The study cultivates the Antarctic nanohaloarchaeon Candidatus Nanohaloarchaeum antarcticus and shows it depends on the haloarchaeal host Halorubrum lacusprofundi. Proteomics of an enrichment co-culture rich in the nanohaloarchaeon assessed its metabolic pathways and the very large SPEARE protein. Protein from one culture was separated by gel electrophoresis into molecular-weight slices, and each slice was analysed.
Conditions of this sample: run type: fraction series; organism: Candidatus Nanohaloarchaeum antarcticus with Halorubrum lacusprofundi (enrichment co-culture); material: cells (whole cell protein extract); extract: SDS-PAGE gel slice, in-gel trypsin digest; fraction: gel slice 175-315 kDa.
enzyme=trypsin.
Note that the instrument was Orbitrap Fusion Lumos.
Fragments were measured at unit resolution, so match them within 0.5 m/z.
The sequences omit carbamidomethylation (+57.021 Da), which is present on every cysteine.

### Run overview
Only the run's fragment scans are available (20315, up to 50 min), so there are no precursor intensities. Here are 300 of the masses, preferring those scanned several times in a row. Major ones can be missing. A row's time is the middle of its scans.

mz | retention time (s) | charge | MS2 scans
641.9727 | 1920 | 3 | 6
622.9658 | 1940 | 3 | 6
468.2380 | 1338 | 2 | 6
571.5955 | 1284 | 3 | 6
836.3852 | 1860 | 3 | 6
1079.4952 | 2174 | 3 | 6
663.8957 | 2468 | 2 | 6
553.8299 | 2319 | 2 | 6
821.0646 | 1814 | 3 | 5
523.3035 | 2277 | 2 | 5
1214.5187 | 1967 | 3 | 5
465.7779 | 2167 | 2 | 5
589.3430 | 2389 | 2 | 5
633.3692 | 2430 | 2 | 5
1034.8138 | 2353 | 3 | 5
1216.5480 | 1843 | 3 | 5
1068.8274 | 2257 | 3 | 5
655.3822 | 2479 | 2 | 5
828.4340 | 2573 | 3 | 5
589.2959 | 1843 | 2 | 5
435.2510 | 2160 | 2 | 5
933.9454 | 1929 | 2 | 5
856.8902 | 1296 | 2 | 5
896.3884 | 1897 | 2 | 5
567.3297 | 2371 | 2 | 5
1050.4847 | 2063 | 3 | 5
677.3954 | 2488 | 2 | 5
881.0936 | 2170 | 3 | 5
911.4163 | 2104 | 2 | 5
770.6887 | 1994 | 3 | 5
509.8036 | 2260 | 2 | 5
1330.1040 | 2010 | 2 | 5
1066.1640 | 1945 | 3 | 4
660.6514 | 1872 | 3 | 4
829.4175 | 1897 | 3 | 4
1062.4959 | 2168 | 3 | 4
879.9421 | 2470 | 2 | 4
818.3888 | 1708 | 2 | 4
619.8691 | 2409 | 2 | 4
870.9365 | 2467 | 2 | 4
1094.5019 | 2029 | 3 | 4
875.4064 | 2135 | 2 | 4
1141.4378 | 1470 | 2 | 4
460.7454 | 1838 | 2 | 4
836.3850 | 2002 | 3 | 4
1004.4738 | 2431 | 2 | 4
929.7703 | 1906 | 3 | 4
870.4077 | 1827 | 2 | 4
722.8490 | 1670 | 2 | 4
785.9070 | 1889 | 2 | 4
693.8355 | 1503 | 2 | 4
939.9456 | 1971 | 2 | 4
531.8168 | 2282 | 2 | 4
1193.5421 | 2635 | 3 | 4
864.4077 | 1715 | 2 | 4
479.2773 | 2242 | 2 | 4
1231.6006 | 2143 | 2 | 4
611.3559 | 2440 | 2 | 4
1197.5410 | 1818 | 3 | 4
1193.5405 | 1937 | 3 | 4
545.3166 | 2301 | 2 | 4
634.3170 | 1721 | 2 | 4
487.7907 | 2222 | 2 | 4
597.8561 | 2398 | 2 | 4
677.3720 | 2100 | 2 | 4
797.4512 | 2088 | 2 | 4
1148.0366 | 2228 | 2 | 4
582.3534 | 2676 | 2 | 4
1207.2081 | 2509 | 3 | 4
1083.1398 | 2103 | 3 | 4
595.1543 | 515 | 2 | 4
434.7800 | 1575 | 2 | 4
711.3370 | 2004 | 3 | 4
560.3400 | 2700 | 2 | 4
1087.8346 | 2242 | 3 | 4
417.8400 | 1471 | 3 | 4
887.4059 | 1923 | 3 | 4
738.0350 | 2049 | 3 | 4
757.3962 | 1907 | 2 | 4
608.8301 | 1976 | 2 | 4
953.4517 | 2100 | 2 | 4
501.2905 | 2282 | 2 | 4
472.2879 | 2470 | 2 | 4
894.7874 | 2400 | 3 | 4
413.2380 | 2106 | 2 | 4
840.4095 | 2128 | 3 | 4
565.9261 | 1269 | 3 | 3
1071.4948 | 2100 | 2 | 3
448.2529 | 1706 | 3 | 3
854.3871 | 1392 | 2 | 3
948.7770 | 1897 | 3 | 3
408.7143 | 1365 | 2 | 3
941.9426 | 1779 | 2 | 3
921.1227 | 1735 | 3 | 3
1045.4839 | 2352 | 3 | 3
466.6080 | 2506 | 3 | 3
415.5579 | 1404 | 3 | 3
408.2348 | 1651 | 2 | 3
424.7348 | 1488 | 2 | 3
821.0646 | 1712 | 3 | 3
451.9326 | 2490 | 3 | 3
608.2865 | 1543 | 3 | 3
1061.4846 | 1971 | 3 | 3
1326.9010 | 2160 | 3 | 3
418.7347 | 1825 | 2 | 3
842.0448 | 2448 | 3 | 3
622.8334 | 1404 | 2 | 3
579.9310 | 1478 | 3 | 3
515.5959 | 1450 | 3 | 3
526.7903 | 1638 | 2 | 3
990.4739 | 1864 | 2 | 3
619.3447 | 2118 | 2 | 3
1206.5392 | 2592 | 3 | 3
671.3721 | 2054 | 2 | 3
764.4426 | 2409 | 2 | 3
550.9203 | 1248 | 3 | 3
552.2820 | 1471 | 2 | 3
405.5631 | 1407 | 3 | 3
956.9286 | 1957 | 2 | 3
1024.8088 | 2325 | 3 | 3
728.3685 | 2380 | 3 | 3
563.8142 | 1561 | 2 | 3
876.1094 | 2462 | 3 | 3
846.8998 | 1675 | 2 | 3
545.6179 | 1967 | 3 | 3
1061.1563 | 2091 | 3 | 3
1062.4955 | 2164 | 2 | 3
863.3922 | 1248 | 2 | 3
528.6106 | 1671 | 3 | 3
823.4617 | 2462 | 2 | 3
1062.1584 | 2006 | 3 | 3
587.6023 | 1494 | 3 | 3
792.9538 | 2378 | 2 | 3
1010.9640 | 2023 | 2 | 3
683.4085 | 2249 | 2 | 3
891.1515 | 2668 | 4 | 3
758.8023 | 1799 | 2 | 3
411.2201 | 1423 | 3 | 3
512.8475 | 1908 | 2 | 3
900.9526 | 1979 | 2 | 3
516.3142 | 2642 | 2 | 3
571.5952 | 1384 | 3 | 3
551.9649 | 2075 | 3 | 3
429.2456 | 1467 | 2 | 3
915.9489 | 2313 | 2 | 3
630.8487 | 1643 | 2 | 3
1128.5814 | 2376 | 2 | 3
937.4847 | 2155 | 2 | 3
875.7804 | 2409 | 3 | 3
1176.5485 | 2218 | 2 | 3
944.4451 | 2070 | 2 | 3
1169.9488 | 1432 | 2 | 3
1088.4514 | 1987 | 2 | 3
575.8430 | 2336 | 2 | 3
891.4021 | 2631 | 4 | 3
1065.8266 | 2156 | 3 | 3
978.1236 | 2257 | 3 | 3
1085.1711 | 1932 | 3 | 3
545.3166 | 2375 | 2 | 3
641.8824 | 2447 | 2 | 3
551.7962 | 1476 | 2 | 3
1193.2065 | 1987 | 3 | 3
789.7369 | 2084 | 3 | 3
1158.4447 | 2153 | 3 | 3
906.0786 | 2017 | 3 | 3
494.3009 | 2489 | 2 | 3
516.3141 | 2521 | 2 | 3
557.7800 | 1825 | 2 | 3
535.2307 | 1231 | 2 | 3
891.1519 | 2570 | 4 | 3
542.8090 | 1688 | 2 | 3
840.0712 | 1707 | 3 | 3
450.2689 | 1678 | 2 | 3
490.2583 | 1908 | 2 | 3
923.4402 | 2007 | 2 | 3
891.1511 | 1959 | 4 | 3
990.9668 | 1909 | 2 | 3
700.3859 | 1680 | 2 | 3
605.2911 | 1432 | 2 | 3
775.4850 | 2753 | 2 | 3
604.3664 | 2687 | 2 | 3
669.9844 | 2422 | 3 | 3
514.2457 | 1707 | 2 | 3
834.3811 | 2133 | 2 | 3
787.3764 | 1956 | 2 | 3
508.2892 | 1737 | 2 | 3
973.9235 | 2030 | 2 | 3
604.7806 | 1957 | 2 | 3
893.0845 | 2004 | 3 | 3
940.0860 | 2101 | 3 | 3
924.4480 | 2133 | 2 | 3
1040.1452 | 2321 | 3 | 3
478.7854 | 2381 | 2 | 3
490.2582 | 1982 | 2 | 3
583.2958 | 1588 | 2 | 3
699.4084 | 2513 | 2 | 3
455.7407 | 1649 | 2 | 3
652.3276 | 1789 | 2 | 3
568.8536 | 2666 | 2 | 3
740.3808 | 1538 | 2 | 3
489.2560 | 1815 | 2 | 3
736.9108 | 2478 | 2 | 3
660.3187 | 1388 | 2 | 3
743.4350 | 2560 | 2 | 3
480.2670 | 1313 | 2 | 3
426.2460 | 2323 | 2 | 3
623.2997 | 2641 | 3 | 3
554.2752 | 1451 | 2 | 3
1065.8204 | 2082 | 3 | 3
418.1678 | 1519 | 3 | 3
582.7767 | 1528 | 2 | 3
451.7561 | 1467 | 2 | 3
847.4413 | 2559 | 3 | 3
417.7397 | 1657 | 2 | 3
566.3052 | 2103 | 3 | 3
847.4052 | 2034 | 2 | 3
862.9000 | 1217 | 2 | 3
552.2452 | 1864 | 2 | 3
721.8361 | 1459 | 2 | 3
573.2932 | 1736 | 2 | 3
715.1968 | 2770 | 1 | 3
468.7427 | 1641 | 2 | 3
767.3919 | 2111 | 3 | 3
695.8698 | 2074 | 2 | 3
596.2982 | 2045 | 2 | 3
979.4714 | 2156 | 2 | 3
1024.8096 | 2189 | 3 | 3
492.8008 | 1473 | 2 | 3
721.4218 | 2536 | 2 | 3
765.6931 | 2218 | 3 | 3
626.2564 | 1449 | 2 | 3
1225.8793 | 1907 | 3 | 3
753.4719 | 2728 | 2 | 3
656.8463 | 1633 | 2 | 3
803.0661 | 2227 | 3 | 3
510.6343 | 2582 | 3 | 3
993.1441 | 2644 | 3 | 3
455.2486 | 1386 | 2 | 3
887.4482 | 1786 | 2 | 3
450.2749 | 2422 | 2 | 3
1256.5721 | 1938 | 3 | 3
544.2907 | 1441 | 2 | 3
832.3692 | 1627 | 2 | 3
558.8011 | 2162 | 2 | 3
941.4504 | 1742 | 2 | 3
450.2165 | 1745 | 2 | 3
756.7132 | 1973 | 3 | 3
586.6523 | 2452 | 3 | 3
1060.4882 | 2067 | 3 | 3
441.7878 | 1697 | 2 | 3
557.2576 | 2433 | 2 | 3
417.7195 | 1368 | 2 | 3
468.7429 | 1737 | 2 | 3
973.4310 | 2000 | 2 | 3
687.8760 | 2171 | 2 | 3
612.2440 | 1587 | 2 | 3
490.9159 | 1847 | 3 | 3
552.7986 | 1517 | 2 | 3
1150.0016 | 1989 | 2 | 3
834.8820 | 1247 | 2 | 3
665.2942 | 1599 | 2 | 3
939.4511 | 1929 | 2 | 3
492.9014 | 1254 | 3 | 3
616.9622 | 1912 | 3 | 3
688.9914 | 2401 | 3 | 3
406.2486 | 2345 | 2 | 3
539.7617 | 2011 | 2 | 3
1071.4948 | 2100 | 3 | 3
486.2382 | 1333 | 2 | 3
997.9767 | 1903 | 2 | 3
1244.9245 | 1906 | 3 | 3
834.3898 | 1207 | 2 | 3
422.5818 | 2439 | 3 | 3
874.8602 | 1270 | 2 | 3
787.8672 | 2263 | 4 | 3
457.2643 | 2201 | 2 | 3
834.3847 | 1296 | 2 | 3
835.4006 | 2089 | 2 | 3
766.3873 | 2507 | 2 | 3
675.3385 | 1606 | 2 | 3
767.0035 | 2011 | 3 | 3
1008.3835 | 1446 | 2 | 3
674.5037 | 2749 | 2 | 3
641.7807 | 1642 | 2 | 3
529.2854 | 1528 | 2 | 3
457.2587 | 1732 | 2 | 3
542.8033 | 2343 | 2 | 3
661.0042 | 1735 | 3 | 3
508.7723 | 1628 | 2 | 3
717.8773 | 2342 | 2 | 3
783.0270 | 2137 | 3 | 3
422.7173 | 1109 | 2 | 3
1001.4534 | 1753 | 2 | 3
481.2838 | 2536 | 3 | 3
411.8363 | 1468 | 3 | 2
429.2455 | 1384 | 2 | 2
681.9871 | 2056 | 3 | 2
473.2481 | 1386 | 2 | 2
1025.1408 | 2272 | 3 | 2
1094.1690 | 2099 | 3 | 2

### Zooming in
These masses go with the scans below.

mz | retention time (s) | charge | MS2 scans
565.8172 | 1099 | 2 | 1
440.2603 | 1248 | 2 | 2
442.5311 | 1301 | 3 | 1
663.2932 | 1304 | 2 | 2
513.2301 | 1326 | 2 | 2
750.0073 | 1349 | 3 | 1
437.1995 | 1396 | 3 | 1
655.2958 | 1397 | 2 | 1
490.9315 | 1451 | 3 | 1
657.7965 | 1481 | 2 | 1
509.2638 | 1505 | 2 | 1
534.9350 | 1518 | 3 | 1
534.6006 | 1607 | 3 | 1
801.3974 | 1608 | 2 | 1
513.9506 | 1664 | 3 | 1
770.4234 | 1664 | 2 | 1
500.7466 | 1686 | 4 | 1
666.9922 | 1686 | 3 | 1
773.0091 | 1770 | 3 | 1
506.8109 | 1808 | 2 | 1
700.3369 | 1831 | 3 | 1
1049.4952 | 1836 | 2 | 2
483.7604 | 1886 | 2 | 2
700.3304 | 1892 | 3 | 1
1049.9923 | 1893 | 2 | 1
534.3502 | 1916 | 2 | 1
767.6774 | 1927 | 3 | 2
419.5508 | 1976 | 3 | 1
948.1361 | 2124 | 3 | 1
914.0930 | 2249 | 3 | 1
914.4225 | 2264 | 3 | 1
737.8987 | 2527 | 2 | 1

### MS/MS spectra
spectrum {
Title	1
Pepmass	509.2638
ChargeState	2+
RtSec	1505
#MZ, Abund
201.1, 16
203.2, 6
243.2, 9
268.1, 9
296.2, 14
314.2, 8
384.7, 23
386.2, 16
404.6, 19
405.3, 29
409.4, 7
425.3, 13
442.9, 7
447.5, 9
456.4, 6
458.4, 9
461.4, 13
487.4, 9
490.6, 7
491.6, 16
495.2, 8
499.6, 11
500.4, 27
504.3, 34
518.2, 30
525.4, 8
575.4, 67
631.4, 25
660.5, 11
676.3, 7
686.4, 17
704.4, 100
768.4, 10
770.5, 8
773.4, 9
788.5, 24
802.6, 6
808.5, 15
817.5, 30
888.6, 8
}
Fragment matches: b2 at 201.1 | b3-18 at 296.2 | b3 at 314.2 | y3 at 405.3 | y7(2+) at 409.4 | b4-18 at 425.3 | precursor-18(2+) at 500.4 | y4 at 504.3 | y5 at 575.4 | y6-18 or a7 at 686.4 | y6 at 704.4 | y7 at 817.5 | y8 at 888.6
Possible sequences: {"EAIEAVTER": "very likely, 85%", "EALEATLDR": "long shot, 15%"}
More than one peptide fits the precursor and some of the fragments.

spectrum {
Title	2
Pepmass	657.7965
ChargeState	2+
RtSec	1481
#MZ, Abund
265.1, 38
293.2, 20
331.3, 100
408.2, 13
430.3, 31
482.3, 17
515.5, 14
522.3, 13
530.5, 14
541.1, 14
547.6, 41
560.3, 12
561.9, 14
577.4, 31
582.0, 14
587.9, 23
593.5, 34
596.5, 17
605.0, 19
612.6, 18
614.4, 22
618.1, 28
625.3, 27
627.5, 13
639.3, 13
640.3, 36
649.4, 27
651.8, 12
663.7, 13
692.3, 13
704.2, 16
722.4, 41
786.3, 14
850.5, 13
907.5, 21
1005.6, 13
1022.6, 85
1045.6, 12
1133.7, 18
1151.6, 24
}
Fragment matches: a2 at 265.1 | b2 at 293.2 | y3 at 331.3 | b3 at 408.2 | y4 at 430.3 | y5 at 593.5 | y6 or b6 at 722.4 | y7 at 850.5 | y8 at 907.5 | y9 at 1022.6 | y10 at 1151.6
Possible sequences: {"YEDGQEYVPSK": "near certain, 99%"}

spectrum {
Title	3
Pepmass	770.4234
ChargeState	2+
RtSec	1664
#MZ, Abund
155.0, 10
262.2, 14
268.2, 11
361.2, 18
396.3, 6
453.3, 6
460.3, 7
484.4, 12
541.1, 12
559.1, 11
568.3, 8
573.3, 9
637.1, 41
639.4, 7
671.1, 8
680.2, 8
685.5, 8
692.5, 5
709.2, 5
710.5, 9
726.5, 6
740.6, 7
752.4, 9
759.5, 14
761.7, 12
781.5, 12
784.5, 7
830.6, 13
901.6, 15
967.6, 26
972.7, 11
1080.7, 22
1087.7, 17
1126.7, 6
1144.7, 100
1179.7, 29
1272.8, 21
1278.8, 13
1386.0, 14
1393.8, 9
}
Fragment matches: y2 at 262.2 | b3 at 268.2 | y3 at 361.2 | b4 at 396.3 | b5 at 453.3 | y4 at 460.3 | b11(2+) at 484.4 | b12(2+) at 541.1 | b6 at 568.3 | y13(2+) at 637.1 | b7 at 639.4 | y6-17 at 685.5 | b8-18 at 692.5 | b8 at 710.5 | y7 at 759.5 | precursor-18(2+) at 761.7 | b9 at 781.5 | y8 at 830.6 | y9 at 901.6 | b11 at 967.6 | y10 at 972.7 | b12 at 1080.7 | y11 at 1087.7 | y12-18 at 1126.7 | y12 at 1144.7 | b13 at 1179.7 | y13 at 1272.8 | b14 at 1278.8 | y14 at 1386.0 | b15 at 1393.8
Possible sequences: {"GPLKGDAAAGELVVDK": "near certain, 99%"}

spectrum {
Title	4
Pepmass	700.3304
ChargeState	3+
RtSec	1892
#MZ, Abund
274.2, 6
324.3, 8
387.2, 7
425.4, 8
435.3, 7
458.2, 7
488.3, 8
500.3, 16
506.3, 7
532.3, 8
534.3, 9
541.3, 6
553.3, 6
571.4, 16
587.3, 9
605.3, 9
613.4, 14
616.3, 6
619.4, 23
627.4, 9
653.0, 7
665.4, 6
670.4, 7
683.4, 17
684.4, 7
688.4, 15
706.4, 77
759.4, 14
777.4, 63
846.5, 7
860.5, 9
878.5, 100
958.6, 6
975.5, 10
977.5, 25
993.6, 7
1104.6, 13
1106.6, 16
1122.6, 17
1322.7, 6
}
Fragment matches: y2 at 274.2 | b4 at 435.3 | b10-18(2+) at 488.3 | a5 at 506.3 | y4 at 532.3 | b5 at 534.3 | b6-18 at 587.3 | b6 at 605.3 | y5 at 619.4 | y6 or b7 at 706.4 | b8-18 or y7-18 at 759.4 | y7 or b8 at 777.4 | b9-18 at 846.5 | y8-18 at 860.5 | y8 at 878.5 | b10-18 at 975.5 | y9 at 977.5 | b10 at 993.6 | b11-18 at 1104.6 | y10 at 1106.6 | b11 at 1122.6
Possible sequences: {"FATDVATASEQ[+0.9840]VTASSEEVR": "near certain, 98%"}

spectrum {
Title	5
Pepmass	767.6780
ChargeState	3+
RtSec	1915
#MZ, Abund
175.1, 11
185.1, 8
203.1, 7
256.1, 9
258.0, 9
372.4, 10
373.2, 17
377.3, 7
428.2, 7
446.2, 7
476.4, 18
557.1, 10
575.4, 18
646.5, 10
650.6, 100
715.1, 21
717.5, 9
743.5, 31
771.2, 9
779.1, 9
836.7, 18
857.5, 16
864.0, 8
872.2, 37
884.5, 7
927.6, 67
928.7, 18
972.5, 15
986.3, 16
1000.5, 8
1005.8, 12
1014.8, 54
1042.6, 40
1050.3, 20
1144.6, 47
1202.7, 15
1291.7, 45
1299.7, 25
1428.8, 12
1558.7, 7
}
Fragment matches: y1 or a2 at 175.1 | b2-18 at 185.1 | b2 at 203.1 | b3-18 at 256.1 | y7(2+) at 372.4 | b8(2+) at 373.2 | y3 at 377.3 | b5-18 at 428.2 | b5 at 446.2 | y4 at 476.4 | y5 at 575.4 | y6 or y12(2+) at 646.5 | y13(2+) at 715.1 | y7 at 743.5 | b15-18(2+) at 771.2 | y14(2+) at 779.1 | y15(2+) at 836.7 | y8 at 857.5 | b17(2+) at 864.0 | y16(2+) at 872.2 | y9 at 972.5 | y18(2+) at 986.3 | y19-18(2+) at 1005.8 | y19(2+) at 1014.8 | y20(2+) at 1050.3 | y11 at 1144.6 | y12 at 1291.7 | y13 at 1428.8 | b15 at 1558.7
Possible sequences: {"DSAGDIADQHFGDDNPAVVMAR": "near certain, 99%"}

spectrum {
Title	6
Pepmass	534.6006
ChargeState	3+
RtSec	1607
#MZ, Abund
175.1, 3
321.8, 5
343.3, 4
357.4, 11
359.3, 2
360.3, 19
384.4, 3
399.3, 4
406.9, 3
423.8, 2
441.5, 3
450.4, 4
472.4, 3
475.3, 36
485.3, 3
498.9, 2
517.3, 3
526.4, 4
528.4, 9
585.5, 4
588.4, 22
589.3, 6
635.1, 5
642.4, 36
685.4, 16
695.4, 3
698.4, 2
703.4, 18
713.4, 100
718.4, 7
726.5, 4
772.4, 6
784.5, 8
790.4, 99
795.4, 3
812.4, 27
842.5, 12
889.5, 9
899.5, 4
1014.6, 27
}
Fragment matches: y1 at 175.1 | b5(2+) at 321.8 | b6(2+) at 357.4 | y4 at 360.3 | b3 at 399.3 | b7(2+) at 406.9 | b8(2+) at 450.4 | y5 at 475.3 | b9-18(2+) at 498.9 | b4 at 528.4 | y6 at 588.4 | y6+i at 589.3 | b5 at 642.4 | b6-18 at 695.4 | y7 at 703.4 | b6 at 713.4 | y8-18 at 772.4 | y8 at 790.4 | b7-17 at 795.4 | b7 at 812.4 | y9 at 889.5 | b8 at 899.5 | b9 at 1014.6
Possible sequences: {"REIENAVSDIDGAGR": "near certain, 99%"}

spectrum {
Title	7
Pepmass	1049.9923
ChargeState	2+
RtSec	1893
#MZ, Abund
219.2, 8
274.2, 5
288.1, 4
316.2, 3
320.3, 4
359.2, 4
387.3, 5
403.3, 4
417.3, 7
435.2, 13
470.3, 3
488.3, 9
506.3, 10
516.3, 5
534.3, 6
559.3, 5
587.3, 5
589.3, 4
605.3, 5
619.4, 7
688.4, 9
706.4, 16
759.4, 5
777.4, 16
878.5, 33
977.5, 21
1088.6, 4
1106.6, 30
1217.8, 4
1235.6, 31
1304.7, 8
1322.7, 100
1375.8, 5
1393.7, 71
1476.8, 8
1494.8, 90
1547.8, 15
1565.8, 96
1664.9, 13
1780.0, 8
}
Same neutral mass as scan 4, at another charge and at about the same time. The peaks in common include scan 4's b4, b5, b6, y2, y5, y8, y9 and y10.
Fragment matches: b2 at 219.2 | y2 at 274.2 | b3 at 320.3 | y3 at 403.3 | b4-18 at 417.3 | b4 at 435.2 | a5 at 506.3 | b5-18 at 516.3 | b5 at 534.3 | b6-18 at 587.3 | b6 at 605.3 | y5 at 619.4 | b7-18 or y6-18 at 688.4 | y6 or b7 at 706.4 | y7 or b8 at 777.4 | y8 at 878.5 | y9 at 977.5 | y10-18 at 1088.6 | y10 at 1106.6 | y11-18 at 1217.8 | y11 at 1235.6 | y12 at 1322.7 | y13 at 1393.7 | y14-18 at 1476.8 | y14 at 1494.8 | y15-18 at 1547.8 | y15 at 1565.8 | y16 at 1664.9 | y17 at 1780.0
Possible sequences: {"FATDVATASEQ[+0.9840]VTASSEEVR": "near certain, 99%"}

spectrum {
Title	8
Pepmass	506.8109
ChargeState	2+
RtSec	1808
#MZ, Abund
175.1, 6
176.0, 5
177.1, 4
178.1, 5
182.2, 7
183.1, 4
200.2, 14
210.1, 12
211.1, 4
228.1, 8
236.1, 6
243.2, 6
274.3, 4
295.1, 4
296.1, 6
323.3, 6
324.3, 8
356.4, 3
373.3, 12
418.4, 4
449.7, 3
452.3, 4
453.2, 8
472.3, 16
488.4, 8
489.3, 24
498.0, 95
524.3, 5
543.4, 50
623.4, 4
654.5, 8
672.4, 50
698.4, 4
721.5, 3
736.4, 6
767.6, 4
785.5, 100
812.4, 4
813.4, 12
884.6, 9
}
Fragment matches: y1 at 175.1 | a2 at 200.2 | b2-18 at 210.1 | b2 at 228.1 | y2 at 274.3 | b3-18 at 323.3 | b3-17 at 324.3 | y3 at 373.3 | b4-18 at 452.3 | b4-17 at 453.2 | y4 at 472.3 | precursor-18(2+) at 498.0 | b5-17 at 524.3 | y5 at 543.4 | b6-17 at 623.4 | y6-18 at 654.5 | y6 at 672.4 | b7-18 at 721.5 | y7 at 785.5 | y8 at 884.6
Possible sequences: {"QVLEAVVVR": "near certain, 99%"}

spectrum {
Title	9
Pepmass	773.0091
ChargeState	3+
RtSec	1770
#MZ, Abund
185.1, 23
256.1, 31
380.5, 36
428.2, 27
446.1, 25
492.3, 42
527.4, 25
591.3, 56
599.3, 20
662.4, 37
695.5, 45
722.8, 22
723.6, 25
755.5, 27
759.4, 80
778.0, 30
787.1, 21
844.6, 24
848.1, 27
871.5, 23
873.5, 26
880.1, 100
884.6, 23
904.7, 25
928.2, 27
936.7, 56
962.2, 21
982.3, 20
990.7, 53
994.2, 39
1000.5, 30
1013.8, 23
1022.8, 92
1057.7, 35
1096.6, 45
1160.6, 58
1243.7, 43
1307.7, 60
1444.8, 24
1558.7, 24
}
Against scan 5, the neutral mass is about 15.99 Da heavier. The peaks in common include that scan's b5 and b15. Moved by the same mass, divided by the ion's charge: scan 5's y4 to 492.3, y5 to 591.3, y7 to 759.4, y7(2+) to 380.5, y8 to 873.5.
Fragment matches: b2-18 at 185.1 | b3-18 at 256.1 | y7(2+) at 380.5 | b5 at 446.1 | y4 at 492.3 | y5 at 591.3 | y6 at 662.4 | b14(2+) or y13(2+) at 722.8 | y7 at 759.4 | y14-18(2+) at 778.0 | y14(2+) at 787.1 | y15(2+) at 844.6 | y8 at 873.5 | y16(2+) at 880.1 | b18-18(2+) or b18-17(2+) at 904.7 | y17(2+) at 936.7 | y18(2+) at 994.2 | y19-18(2+) or y19-17(2+) at 1013.8 | y19(2+) at 1022.8 | y11 at 1160.6 | y12 at 1307.7 | y13 at 1444.8 | b15 at 1558.7
Possible sequences: {"DSAGDIADQHFGDDNPAVVM[+15.9949]AR": "near certain, 99%"}

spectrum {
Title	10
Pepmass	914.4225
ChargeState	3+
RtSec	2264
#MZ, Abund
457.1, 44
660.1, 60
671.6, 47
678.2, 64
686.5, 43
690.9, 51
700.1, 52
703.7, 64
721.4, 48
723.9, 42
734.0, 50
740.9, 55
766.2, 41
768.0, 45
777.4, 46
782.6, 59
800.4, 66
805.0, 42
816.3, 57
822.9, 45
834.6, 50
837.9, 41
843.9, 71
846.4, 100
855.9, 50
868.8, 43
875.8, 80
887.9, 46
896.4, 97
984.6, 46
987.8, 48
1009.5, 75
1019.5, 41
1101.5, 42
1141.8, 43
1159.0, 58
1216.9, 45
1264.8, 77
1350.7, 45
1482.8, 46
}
Fragment matches: y5 at 660.1 | y7 at 846.4 | y14(2+) at 855.9 | y8 at 1009.5 | y18(2+) at 1101.5 | y19(2+) at 1159.0 | y21(2+) at 1264.8 | y12 at 1482.8
Possible sequences: {"IVPDDEVFDDLTDEKYGEWVAER picked at isotope +1": "likely, 80%", "anything else": "long shot, 20%"}

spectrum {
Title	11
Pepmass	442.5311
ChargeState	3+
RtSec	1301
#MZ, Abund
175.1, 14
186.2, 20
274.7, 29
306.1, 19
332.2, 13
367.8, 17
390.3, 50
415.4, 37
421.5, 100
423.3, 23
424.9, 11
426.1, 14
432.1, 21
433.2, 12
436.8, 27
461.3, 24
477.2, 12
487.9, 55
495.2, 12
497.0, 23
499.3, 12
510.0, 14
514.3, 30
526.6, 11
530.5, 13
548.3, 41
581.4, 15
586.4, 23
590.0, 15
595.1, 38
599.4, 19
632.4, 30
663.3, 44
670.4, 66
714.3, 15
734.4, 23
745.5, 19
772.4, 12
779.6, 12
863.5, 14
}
Fragment matches: y1 at 175.1 | y5(2+) at 274.7 | a2 at 306.1 | y6(2+) or b5(2+) at 332.2 | y7(2+) at 367.8 | y3 at 390.3 | y8-18(2+) at 423.3 | y8(2+) at 432.1 | precursor-18(3+) at 436.8 | y4 at 461.3 | y9-18(2+) at 487.9 | y9(2+) at 497.0 | y5 at 548.3 | y10(2+) at 590.0 | y6 at 663.3 | y7 at 734.4 | y8 at 863.5
Possible sequences: {"M[+15.9949]WEEADSASKR": "near certain, 99%"}

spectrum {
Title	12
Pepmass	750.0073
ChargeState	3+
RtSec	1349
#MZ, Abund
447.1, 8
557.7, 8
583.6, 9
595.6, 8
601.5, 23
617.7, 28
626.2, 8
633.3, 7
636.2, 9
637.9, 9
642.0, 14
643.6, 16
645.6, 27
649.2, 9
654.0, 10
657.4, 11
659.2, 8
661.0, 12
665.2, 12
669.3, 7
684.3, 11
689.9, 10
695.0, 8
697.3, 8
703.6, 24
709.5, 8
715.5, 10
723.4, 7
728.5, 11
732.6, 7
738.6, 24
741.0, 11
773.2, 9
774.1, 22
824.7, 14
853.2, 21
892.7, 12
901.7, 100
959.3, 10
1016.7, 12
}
Fragment matches: b4 at 447.1 | y13(2+) at 645.6 | y15(2+) at 738.6 | b8 at 773.2 | y16(2+) at 774.1 | y17(2+) at 824.7 | y18(2+) at 853.2 | y19(2+) at 901.7 | y21(2+) at 1016.7
Possible sequences: {"TDDDPGTAADANATGESGTAVRR": "very likely, 90%"}

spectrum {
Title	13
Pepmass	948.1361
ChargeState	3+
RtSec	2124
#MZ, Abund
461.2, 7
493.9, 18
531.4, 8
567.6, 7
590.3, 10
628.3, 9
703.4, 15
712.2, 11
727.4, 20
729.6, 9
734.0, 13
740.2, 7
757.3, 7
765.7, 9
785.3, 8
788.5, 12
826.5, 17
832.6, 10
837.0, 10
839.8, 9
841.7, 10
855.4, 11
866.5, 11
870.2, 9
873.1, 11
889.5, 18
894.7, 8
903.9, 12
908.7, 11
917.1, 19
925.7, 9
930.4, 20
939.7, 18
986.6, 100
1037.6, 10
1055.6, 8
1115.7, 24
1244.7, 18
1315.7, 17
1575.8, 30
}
Fragment matches: y10(2+) at 493.9 | y5 at 531.4 | y7 at 703.4 | y14(2+) at 740.2 | y15(2+) at 788.5 | y8 at 832.6 | y9 at 889.5 | b9 at 939.7 | y10 at 986.6 | y11 at 1115.7 | y12 at 1244.7 | y13 at 1315.7 | y15 at 1575.8
Possible sequences: {"LVPEVGMNVVGATPYAEEPGETAAVEGR": "very likely, 90%"}

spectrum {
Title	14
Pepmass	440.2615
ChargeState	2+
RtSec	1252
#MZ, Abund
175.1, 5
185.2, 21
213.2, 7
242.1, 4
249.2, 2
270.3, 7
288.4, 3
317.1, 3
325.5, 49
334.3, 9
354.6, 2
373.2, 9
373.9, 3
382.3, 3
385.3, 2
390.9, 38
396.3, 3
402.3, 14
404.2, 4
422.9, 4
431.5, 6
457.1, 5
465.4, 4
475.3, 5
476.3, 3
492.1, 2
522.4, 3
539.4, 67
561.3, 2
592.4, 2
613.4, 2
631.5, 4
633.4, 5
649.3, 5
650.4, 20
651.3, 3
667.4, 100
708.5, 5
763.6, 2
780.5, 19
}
Fragment matches: y1 at 175.1 | a2 at 185.2 | b2 at 213.2 | y2 at 288.4 | y5(2+) at 334.3 | y3-17 at 385.3 | y6(2+) at 390.9 | y3 at 402.3 | y4 at 539.4 | b5 at 592.4 | y5-18 at 649.3 | y5-17 at 650.4 | y5-17+i at 651.3 | y5 at 667.4 | y6 at 780.5
Possible sequences: {"VLQHNLR": "near certain, 99%"}

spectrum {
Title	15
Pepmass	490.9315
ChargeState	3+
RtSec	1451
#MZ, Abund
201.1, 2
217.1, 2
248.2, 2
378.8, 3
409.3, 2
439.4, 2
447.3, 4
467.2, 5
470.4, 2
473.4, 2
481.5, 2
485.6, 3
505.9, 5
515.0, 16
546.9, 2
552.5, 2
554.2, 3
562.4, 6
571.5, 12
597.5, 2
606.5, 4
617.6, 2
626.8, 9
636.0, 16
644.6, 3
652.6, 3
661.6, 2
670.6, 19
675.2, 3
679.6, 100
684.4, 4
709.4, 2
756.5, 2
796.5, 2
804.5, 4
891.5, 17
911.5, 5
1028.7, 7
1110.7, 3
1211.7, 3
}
Fragment matches: b2 at 201.1 | y2 at 248.2 | y4 at 447.3 | y9-18(2+) at 505.9 | y9(2+) at 515.0 | y10(2+) at 571.5 | y11-18(2+) at 626.8 | y11(2+) at 636.0 | y12-18(2+) at 670.6 | y12(2+) at 679.6 | b7 at 796.5 | y7 at 804.5 | y8 at 891.5 | y9 at 1028.7
Possible sequences: {"ISELHSELDKATK": "near certain, 99%"}

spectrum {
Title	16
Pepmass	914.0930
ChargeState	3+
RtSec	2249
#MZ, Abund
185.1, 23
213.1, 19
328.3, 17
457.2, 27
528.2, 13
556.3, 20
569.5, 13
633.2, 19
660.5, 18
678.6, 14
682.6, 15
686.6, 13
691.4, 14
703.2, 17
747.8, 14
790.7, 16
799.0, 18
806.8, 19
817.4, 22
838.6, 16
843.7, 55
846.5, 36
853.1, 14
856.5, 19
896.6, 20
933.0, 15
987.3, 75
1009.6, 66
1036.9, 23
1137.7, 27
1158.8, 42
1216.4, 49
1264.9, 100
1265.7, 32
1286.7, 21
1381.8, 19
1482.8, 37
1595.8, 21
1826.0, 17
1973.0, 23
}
Fragment matches: y9(2+) at 569.5 | y5 at 660.5 | y11-18(2+) at 682.6 | y11(2+) at 691.4 | y21(3+) at 843.7 | y7 at 846.5 | y16(2+) at 987.3 | y8 at 1009.6 | y17(2+) at 1036.9 | y9 at 1137.7 | y19(2+) at 1158.8 | y20(2+) at 1216.4 | y21(2+) at 1264.9 | y11 at 1381.8 | y12 at 1482.8 | y13 at 1595.8 | y15 at 1826.0 | y16 at 1973.0
Possible sequences: {"IVPDDEVFDDLTDEKYGEWVAER": "near certain, 99%"}

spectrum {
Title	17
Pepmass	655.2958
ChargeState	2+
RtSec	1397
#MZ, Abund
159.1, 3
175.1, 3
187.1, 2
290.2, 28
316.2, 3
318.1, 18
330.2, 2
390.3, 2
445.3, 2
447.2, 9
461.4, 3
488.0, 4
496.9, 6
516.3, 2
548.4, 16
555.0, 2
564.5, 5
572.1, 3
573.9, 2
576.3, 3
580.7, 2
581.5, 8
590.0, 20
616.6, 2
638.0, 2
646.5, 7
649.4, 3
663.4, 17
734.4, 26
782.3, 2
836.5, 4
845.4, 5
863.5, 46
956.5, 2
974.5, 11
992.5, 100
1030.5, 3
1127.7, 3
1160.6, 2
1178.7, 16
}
Compared with scan 11, this peptide measures about 15.99 Da lighter. The peaks in common include that scan's y3, y4, y5, y6, y7, y8, y9(2+) and y10(2+).
Fragment matches: immonium W at 159.1 | y1 at 175.1 | a2 at 290.2 | b2 at 318.1 | y3 at 390.3 | b3 at 447.2 | y4 at 461.4 | y9-18(2+) at 488.0 | y9(2+) at 496.9 | y5 at 548.4 | b4 at 576.3 | y10(2+) at 590.0 | y6 at 663.4 | y7 at 734.4 | y8-18 at 845.4 | y8 at 863.5 | y9-18 at 974.5 | y9 at 992.5 | y10-18 at 1160.6 | y10 at 1178.7
Possible sequences: {"MWEEADSASKR": "near certain, 99%"}

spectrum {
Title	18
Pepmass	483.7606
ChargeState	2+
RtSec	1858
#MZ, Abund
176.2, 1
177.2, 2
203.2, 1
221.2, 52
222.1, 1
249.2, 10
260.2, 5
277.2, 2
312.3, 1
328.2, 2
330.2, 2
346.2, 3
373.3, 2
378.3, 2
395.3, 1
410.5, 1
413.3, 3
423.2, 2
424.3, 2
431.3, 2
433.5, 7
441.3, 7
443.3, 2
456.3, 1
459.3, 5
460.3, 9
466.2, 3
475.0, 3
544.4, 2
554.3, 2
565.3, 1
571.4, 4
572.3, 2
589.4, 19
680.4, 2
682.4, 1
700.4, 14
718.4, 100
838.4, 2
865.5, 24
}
Fragment matches: a2 at 221.2 | b2 at 249.2 | y2 at 260.2 | y3 at 373.3 | y7-18(2+) at 424.3 | y7(2+) at 433.5 | y4 at 460.3 | precursor-18(2+) at 475.0 | y5-18 at 571.4 | y5 at 589.4 | y6-18 at 700.4 | y6 at 718.4 | y7 at 865.5
Possible sequences: {"TFEESLLK": "near certain, 99%"}

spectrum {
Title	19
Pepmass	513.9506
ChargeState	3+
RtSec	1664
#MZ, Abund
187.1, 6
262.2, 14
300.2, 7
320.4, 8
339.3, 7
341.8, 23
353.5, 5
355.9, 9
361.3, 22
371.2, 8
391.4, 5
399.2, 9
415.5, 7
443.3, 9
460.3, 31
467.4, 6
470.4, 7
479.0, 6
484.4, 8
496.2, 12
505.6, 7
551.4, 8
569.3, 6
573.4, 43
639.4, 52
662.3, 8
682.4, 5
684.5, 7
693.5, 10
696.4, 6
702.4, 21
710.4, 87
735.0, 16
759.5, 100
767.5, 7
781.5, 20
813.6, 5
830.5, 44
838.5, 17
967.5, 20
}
The same neutral mass as scan 3, at another charge and at about the same time. Recurring here: that scan's b9, b11, b11(2+), y2, y3, y4, y7 and y8.
Fragment matches: y2 at 262.2 | b7(2+) at 320.4 | b8(2+) at 355.9 | y3 at 361.3 | b9(2+) at 391.4 | y4-17 at 443.3 | y4 at 460.3 | b11(2+) at 484.4 | b6-17 at 551.4 | y5 at 573.4 | b7 at 639.4 | y14(2+) at 693.5 | y6 at 702.4 | b8 at 710.4 | y7 at 759.5 | b9 at 781.5 | y8 at 830.5 | b10 at 838.5 | b11 at 967.5
Possible sequences: {"GPLKGDAAAGELVVDK": "near certain, 99%"}

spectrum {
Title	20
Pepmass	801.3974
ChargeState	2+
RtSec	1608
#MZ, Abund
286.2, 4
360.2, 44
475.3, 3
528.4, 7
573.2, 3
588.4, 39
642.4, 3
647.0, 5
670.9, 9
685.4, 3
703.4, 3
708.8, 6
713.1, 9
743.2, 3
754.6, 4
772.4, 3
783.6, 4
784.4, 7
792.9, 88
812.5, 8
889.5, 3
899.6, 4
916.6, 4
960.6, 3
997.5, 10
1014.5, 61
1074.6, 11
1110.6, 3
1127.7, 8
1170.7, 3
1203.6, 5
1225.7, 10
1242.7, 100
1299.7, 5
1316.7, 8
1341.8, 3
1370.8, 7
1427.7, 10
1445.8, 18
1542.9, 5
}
Same neutral mass as scan 6, in a different charge state and at about the same time. Recurring here: that scan's b7, b8, b9, y4, y5, y6, y7 and y9.
Fragment matches: y4 at 360.2 | y5 at 475.3 | b4 at 528.4 | y6 at 588.4 | b5 at 642.4 | y7 at 703.4 | y8-18 at 772.4 | a7 at 784.4 | precursor-18(2+) at 792.9 | b7 at 812.5 | y9 at 889.5 | b8 at 899.6 | y10 at 960.6 | b9-17 at 997.5 | b9 at 1014.5 | y11 at 1074.6 | b10-17 at 1110.6 | b10 at 1127.7 | y12 at 1203.6 | b11-17 at 1225.7 | b11 at 1242.7 | y13 at 1316.7 | b13 at 1370.8 | b14 at 1427.7 | y14 at 1445.8
Possible sequences: {"REIENAVSDIDGAGR": "near certain, 99%"}

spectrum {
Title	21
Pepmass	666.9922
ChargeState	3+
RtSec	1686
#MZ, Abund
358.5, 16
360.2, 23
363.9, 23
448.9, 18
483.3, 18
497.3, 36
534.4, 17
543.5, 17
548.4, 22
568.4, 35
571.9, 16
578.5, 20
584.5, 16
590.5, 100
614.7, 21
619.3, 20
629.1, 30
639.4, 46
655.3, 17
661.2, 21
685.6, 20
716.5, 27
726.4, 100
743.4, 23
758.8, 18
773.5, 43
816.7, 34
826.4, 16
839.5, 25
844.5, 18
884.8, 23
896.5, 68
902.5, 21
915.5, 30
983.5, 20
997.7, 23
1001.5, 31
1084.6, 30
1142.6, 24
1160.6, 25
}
Fragment matches: y3 at 360.2 | y7(2+) at 363.9 | y9(2+) at 448.9 | b4 at 483.3 | y4 at 497.3 | y5 at 568.4 | b11-18(2+) at 571.9 | y12(2+) at 578.5 | y17(3+) at 590.5 | y13(2+) at 629.1 | y6 at 639.4 | precursor-18(3+) at 661.2 | y14(2+) at 685.6 | b14(2+) at 716.5 | y7 at 726.4 | b6 at 743.4 | y16(2+) at 816.7 | b7-18 at 826.4 | y8 at 839.5 | b7 at 844.5 | y9 at 896.5 | b8 at 915.5 | y10 at 997.7 | y11 at 1084.6 | b11-18 at 1142.6 | b11 at 1160.6
Possible sequences: {"TEHDFLTASTGLSAAHGQR": "near certain, 99%"}

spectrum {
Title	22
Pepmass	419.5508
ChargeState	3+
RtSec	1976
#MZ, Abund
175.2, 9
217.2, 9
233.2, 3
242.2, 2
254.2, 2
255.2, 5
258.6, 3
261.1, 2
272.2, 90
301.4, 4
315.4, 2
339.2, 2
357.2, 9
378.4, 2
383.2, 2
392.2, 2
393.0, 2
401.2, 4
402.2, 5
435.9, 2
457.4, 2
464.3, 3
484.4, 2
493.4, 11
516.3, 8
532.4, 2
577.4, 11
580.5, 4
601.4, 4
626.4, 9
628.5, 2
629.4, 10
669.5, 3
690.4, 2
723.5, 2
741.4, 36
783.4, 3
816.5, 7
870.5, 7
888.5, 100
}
Fragment matches: y1 at 175.2 | a2 at 217.2 | y2-18 at 254.2 | y2-17 at 255.2 | b4(2+) at 258.6 | y2 at 272.2 | b8(2+) at 435.9 | b9-18(2+) at 484.4 | b9(2+) at 493.4 | b4 at 516.3 | y10(2+) at 580.5 | y6 at 628.5 | b5 at 629.4 | y7-18 at 723.5 | y7 at 741.4 | b7 at 783.4 | b8 at 870.5
Possible sequences: {"PFDRLPGSDPR": "near certain, 98%"}

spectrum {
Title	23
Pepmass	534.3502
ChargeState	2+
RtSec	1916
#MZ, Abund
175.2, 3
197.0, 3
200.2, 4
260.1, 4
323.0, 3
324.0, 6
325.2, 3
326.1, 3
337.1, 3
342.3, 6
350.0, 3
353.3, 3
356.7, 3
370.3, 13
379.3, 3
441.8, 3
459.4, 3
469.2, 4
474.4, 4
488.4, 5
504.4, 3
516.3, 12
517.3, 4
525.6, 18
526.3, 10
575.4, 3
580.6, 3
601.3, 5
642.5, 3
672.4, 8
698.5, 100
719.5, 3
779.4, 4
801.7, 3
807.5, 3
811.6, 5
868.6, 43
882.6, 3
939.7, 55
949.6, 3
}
Fragment matches: y1 at 175.2 | b2 at 200.2 | a4 at 342.3 | b4-17 at 353.3 | b4 at 370.3 | y4 at 488.4 | precursor-18(2+) at 525.6 | precursor-17(2+) at 526.3 | b6 at 580.6 | y6 at 698.5 | y7 at 811.6 | y8 at 868.6 | y9 at 939.7
Possible sequences: {"KAGLPILLSR": "near certain, 99%"}

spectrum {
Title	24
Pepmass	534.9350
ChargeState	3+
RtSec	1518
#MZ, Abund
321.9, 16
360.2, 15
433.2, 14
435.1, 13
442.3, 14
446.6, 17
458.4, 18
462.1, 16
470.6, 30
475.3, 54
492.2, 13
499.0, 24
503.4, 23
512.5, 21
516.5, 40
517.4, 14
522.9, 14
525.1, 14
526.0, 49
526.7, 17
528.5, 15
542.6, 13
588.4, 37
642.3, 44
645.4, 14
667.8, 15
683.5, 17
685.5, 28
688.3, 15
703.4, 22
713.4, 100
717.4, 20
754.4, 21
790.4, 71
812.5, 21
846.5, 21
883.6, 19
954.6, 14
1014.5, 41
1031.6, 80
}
Fragment matches: b5(2+) at 321.9 | y4 at 360.2 | y5 at 475.3 | b9-18(2+) at 499.0 | y6 at 588.4 | b5 at 642.3 | y7 at 703.4 | b6 at 713.4 | y8 at 790.4 | b7 at 812.5 | b9 at 1014.5
Possible sequences: {"REIENAVSDIDGAGR picked at isotope +1": "near certain, 99%"}

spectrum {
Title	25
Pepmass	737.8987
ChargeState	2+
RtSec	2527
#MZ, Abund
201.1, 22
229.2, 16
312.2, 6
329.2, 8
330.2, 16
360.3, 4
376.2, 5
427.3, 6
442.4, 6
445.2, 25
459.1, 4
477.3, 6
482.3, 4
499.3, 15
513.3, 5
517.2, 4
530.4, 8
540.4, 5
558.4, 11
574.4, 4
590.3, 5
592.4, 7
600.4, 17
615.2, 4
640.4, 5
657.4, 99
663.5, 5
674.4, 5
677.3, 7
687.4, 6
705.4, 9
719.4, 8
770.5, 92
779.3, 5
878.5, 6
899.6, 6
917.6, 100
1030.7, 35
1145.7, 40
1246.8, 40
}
Fragment matches: a2 at 201.1 | b2 at 229.2 | y3 at 329.2 | b3 at 330.2 | b4-18 at 427.3 | y4 at 442.4 | b4 at 445.2 | y5-17 at 482.3 | y5 at 499.3 | a5 at 530.4 | b5-18 at 540.4 | b5 at 558.4 | y6 at 600.4 | y7-17 at 640.4 | y7 at 657.4 | b6-18 at 687.4 | b6 at 705.4 | y8 at 770.5 | y9-18 at 899.6 | y9 at 917.6 | y10 at 1030.7 | y11 at 1145.7 | y12 at 1246.8
Possible sequences: {"DITDLFLGTGLGPR": "near certain, 99%"}

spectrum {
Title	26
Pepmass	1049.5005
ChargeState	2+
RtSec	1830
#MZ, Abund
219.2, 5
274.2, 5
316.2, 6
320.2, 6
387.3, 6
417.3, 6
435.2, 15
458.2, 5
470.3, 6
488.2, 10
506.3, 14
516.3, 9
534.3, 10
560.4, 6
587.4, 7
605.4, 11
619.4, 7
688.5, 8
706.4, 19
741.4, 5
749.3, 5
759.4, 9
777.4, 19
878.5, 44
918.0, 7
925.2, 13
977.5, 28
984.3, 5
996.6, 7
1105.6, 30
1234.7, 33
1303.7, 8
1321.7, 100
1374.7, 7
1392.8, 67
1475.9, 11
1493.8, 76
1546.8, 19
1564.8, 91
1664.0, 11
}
Compared with scan 4, this peptide measures about 0.98 Da lighter. Shared peaks include scan 4's b4, b5, b6, y2, y5, y8 and y9.
Fragment matches: b2 at 219.2 | y2 at 274.2 | b3 at 320.2 | b4-18 at 417.3 | b4 at 435.2 | a5 at 506.3 | b5-18 at 516.3 | b5 at 534.3 | b6-18 at 587.4 | b6 at 605.4 | y5 at 619.4 | y6 or b7 at 706.4 | b8-18 or y7-18 at 759.4 | y7 or b8 at 777.4 | y8 at 878.5 | y9 at 977.5 | y10 at 1105.6 | y11 at 1234.7 | y12 at 1321.7 | y13 at 1392.8 | y14-18 at 1475.9 | y14 at 1493.8 | y15-18 at 1546.8 | y15 at 1564.8 | y16 at 1664.0
Possible sequences: {"FATDVATASEQVTASSEEVR": "near certain, 99%"}

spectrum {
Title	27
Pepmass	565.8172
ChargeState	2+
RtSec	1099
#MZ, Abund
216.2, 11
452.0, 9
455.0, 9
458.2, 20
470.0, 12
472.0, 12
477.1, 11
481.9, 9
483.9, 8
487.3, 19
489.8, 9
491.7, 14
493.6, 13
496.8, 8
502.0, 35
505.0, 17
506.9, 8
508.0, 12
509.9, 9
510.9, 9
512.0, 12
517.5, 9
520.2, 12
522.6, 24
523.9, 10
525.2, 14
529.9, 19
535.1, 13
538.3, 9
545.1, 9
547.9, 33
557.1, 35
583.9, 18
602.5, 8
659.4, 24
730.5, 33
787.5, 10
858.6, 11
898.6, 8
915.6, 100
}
Fragment matches: b2 at 216.2 | b10-18(2+) at 483.9 | y4 at 487.3 | y10(2+) at 522.6 | precursor-18(2+) at 557.1 | y5 at 602.5 | y6 at 659.4 | y7 at 730.5 | y8 at 858.6 | y9 at 915.6
Possible sequences: {"SKGQAGDALRK": "near certain, 99%"}

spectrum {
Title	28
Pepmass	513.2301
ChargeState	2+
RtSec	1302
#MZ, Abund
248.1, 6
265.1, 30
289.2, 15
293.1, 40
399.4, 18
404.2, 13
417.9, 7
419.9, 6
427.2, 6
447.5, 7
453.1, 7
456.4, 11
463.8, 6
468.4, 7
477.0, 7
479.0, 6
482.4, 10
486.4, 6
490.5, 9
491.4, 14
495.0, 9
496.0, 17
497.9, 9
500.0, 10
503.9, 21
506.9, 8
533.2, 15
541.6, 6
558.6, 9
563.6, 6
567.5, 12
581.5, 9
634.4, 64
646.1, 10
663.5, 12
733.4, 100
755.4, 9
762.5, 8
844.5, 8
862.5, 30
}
Fragment matches: a2 at 265.1 | y2 at 289.2 | b2 at 293.1 | y3 at 404.2 | y4 at 533.2 | y5 at 634.4 | y6 at 733.4 | y7-18 at 844.5 | y7 at 862.5
Possible sequences: {"YEVTEDNR": "near certain, 99%"}

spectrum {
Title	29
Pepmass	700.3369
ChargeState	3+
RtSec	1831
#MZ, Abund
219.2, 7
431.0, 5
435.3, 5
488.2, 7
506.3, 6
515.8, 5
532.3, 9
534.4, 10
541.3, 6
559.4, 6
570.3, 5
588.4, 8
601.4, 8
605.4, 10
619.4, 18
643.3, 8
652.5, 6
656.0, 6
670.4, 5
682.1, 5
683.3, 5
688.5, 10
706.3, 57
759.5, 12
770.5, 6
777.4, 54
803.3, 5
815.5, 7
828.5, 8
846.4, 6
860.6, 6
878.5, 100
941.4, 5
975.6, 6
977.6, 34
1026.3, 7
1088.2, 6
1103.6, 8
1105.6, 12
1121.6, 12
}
Fragment matches: b2 at 219.2 | b4 at 435.3 | a5 at 506.3 | y4 at 532.3 | b5 at 534.4 | y5-18 at 601.4 | b6 at 605.4 | y5 at 619.4 | y6 or b7 at 706.3 | b8-18 or y7-18 at 759.5 | y7 or b8 at 777.4 | b9-18 at 846.4 | y8 at 878.5 | y9 at 977.6 | b11-18 at 1103.6 | y10 at 1105.6 | b11 at 1121.6
Possible sequences: {"FATDVATASEQVTASSEEVR picked at isotope +1": "near certain, 99%"}

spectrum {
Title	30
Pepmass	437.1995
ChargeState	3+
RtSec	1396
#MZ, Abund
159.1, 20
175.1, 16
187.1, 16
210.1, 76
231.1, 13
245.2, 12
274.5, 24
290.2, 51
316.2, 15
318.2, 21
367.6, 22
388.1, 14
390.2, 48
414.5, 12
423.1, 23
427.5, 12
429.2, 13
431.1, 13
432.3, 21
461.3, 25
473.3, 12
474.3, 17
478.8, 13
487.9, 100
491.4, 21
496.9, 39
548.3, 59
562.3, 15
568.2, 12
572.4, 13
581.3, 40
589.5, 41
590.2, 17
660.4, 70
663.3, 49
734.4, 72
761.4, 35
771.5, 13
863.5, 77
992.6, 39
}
The same neutral mass as scan 17, in a different charge state and at about the same time. The peaks in common include scan 17's y4, y5, y6, y7, y8, y9, y9(2+) and y10(2+).
Fragment matches: immonium W at 159.1 | y1 at 175.1 | y4(2+) at 231.1 | y5(2+) at 274.5 | a2 at 290.2 | b2 at 318.2 | y7(2+) at 367.6 | y3 at 390.2 | b3-18 at 429.2 | y8(2+) at 432.3 | y4 at 461.3 | y9(2+) at 496.9 | y5 at 548.3 | b10(2+) at 568.2 | y10(2+) at 589.5 | y6 at 663.3 | y7 at 734.4 | y8 at 863.5 | y9 at 992.6
Possible sequences: {"MWEEADSASKR": "near certain, 99%"}

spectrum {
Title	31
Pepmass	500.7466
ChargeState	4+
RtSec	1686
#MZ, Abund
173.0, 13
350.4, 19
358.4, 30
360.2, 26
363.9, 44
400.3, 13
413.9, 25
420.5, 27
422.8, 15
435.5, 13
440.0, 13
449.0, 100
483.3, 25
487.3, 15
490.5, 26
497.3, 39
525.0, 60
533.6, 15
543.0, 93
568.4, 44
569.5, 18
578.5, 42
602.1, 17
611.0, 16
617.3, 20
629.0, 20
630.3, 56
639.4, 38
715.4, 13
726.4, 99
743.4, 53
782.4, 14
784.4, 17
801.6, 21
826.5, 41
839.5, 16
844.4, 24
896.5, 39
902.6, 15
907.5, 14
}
Fragment matches: y3 at 360.2 | y7(2+) at 363.9 | y8(2+) at 420.5 | b7(2+) at 422.8 | y9-18(2+) at 440.0 | y9(2+) at 449.0 | b4 at 483.3 | y10-18(2+) at 490.5 | y4 at 497.3 | y11(2+) at 543.0 | y5 at 568.4 | y5+i at 569.5 | y12(2+) at 578.5 | y13(2+) at 629.0 | b5 at 630.3 | y6 at 639.4 | a6 at 715.4 | y7 at 726.4 | b6 at 743.4 | b7-18 at 826.5 | y8 at 839.5 | b7 at 844.4 | y9 at 896.5
Possible sequences: {"TEHDFLTASTGLSAAHGQR picked at isotope +1": "near certain, 99%"}

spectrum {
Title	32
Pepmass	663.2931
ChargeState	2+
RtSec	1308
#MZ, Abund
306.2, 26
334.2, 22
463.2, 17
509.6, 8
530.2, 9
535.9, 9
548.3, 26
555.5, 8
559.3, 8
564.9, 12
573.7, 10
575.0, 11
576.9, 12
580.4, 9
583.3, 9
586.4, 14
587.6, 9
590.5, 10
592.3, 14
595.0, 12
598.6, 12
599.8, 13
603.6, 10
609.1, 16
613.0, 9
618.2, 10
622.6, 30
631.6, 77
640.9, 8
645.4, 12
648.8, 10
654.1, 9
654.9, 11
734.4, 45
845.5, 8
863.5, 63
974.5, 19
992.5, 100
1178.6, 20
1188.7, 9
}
Same neutral mass as scan 11, in a different charge state and at about the same time. Recurring here: that scan's y5, y7 and y8.
Fragment matches: a2 at 306.2 | b2 at 334.2 | b3 at 463.2 | y5 at 548.3 | b4 at 592.3 | y7 at 734.4 | y8-18 at 845.5 | y8 at 863.5 | y9-18 at 974.5 | y9 at 992.5 | y10 at 1178.6
Possible sequences: {"M[+15.9949]WEEADSASKR": "near certain, 99%"}

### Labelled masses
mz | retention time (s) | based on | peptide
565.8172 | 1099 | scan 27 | SKGQAGDALRK
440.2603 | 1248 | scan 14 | VLQHNLR
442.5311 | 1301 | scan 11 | M[+15.9949]WEEADSASKR
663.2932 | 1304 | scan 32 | M[+15.9949]WEEADSASKR
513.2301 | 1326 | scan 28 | YEVTEDNR
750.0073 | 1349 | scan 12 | TDDDPGTAADANATGESGTAVRR
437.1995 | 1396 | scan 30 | MWEEADSASKR
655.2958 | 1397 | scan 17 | MWEEADSASKR
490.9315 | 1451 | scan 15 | ISELHSELDKATK
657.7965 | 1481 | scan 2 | YEDGQEYVPSK
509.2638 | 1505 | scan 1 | EAIEAVTER
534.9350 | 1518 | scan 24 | REIENAVSDIDGAGR picked at isotope +1
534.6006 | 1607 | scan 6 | REIENAVSDIDGAGR
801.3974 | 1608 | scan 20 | REIENAVSDIDGAGR
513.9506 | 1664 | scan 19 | GPLKGDAAAGELVVDK
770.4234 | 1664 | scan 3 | GPLKGDAAAGELVVDK
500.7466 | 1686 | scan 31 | TEHDFLTASTGLSAAHGQR picked at isotope +1
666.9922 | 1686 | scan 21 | TEHDFLTASTGLSAAHGQR
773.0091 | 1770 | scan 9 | DSAGDIADQHFGDDNPAVVM[+15.9949]AR
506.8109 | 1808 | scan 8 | QVLEAVVVR
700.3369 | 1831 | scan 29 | FATDVATASEQVTASSEEVR picked at isotope +1
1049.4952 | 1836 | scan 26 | FATDVATASEQVTASSEEVR
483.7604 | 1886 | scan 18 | TFEESLLK
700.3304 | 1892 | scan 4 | FATDVATASEQ[+0.9840]VTASSEEVR
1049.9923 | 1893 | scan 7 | FATDVATASEQ[+0.9840]VTASSEEVR
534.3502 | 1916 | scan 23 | KAGLPILLSR
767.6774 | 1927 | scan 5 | DSAGDIADQHFGDDNPAVVMAR
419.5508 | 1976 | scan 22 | PFDRLPGSDPR
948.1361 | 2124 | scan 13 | LVPEVGMNVVGATPYAEEPGETAAVEGR
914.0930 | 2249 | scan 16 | IVPDDEVFDDLTDEKYGEWVAER
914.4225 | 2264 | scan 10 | IVPDDEVFDDLTDEKYGEWVAER picked at isotope +1 (uncertain)
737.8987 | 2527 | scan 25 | DITDLFLGTGLGPR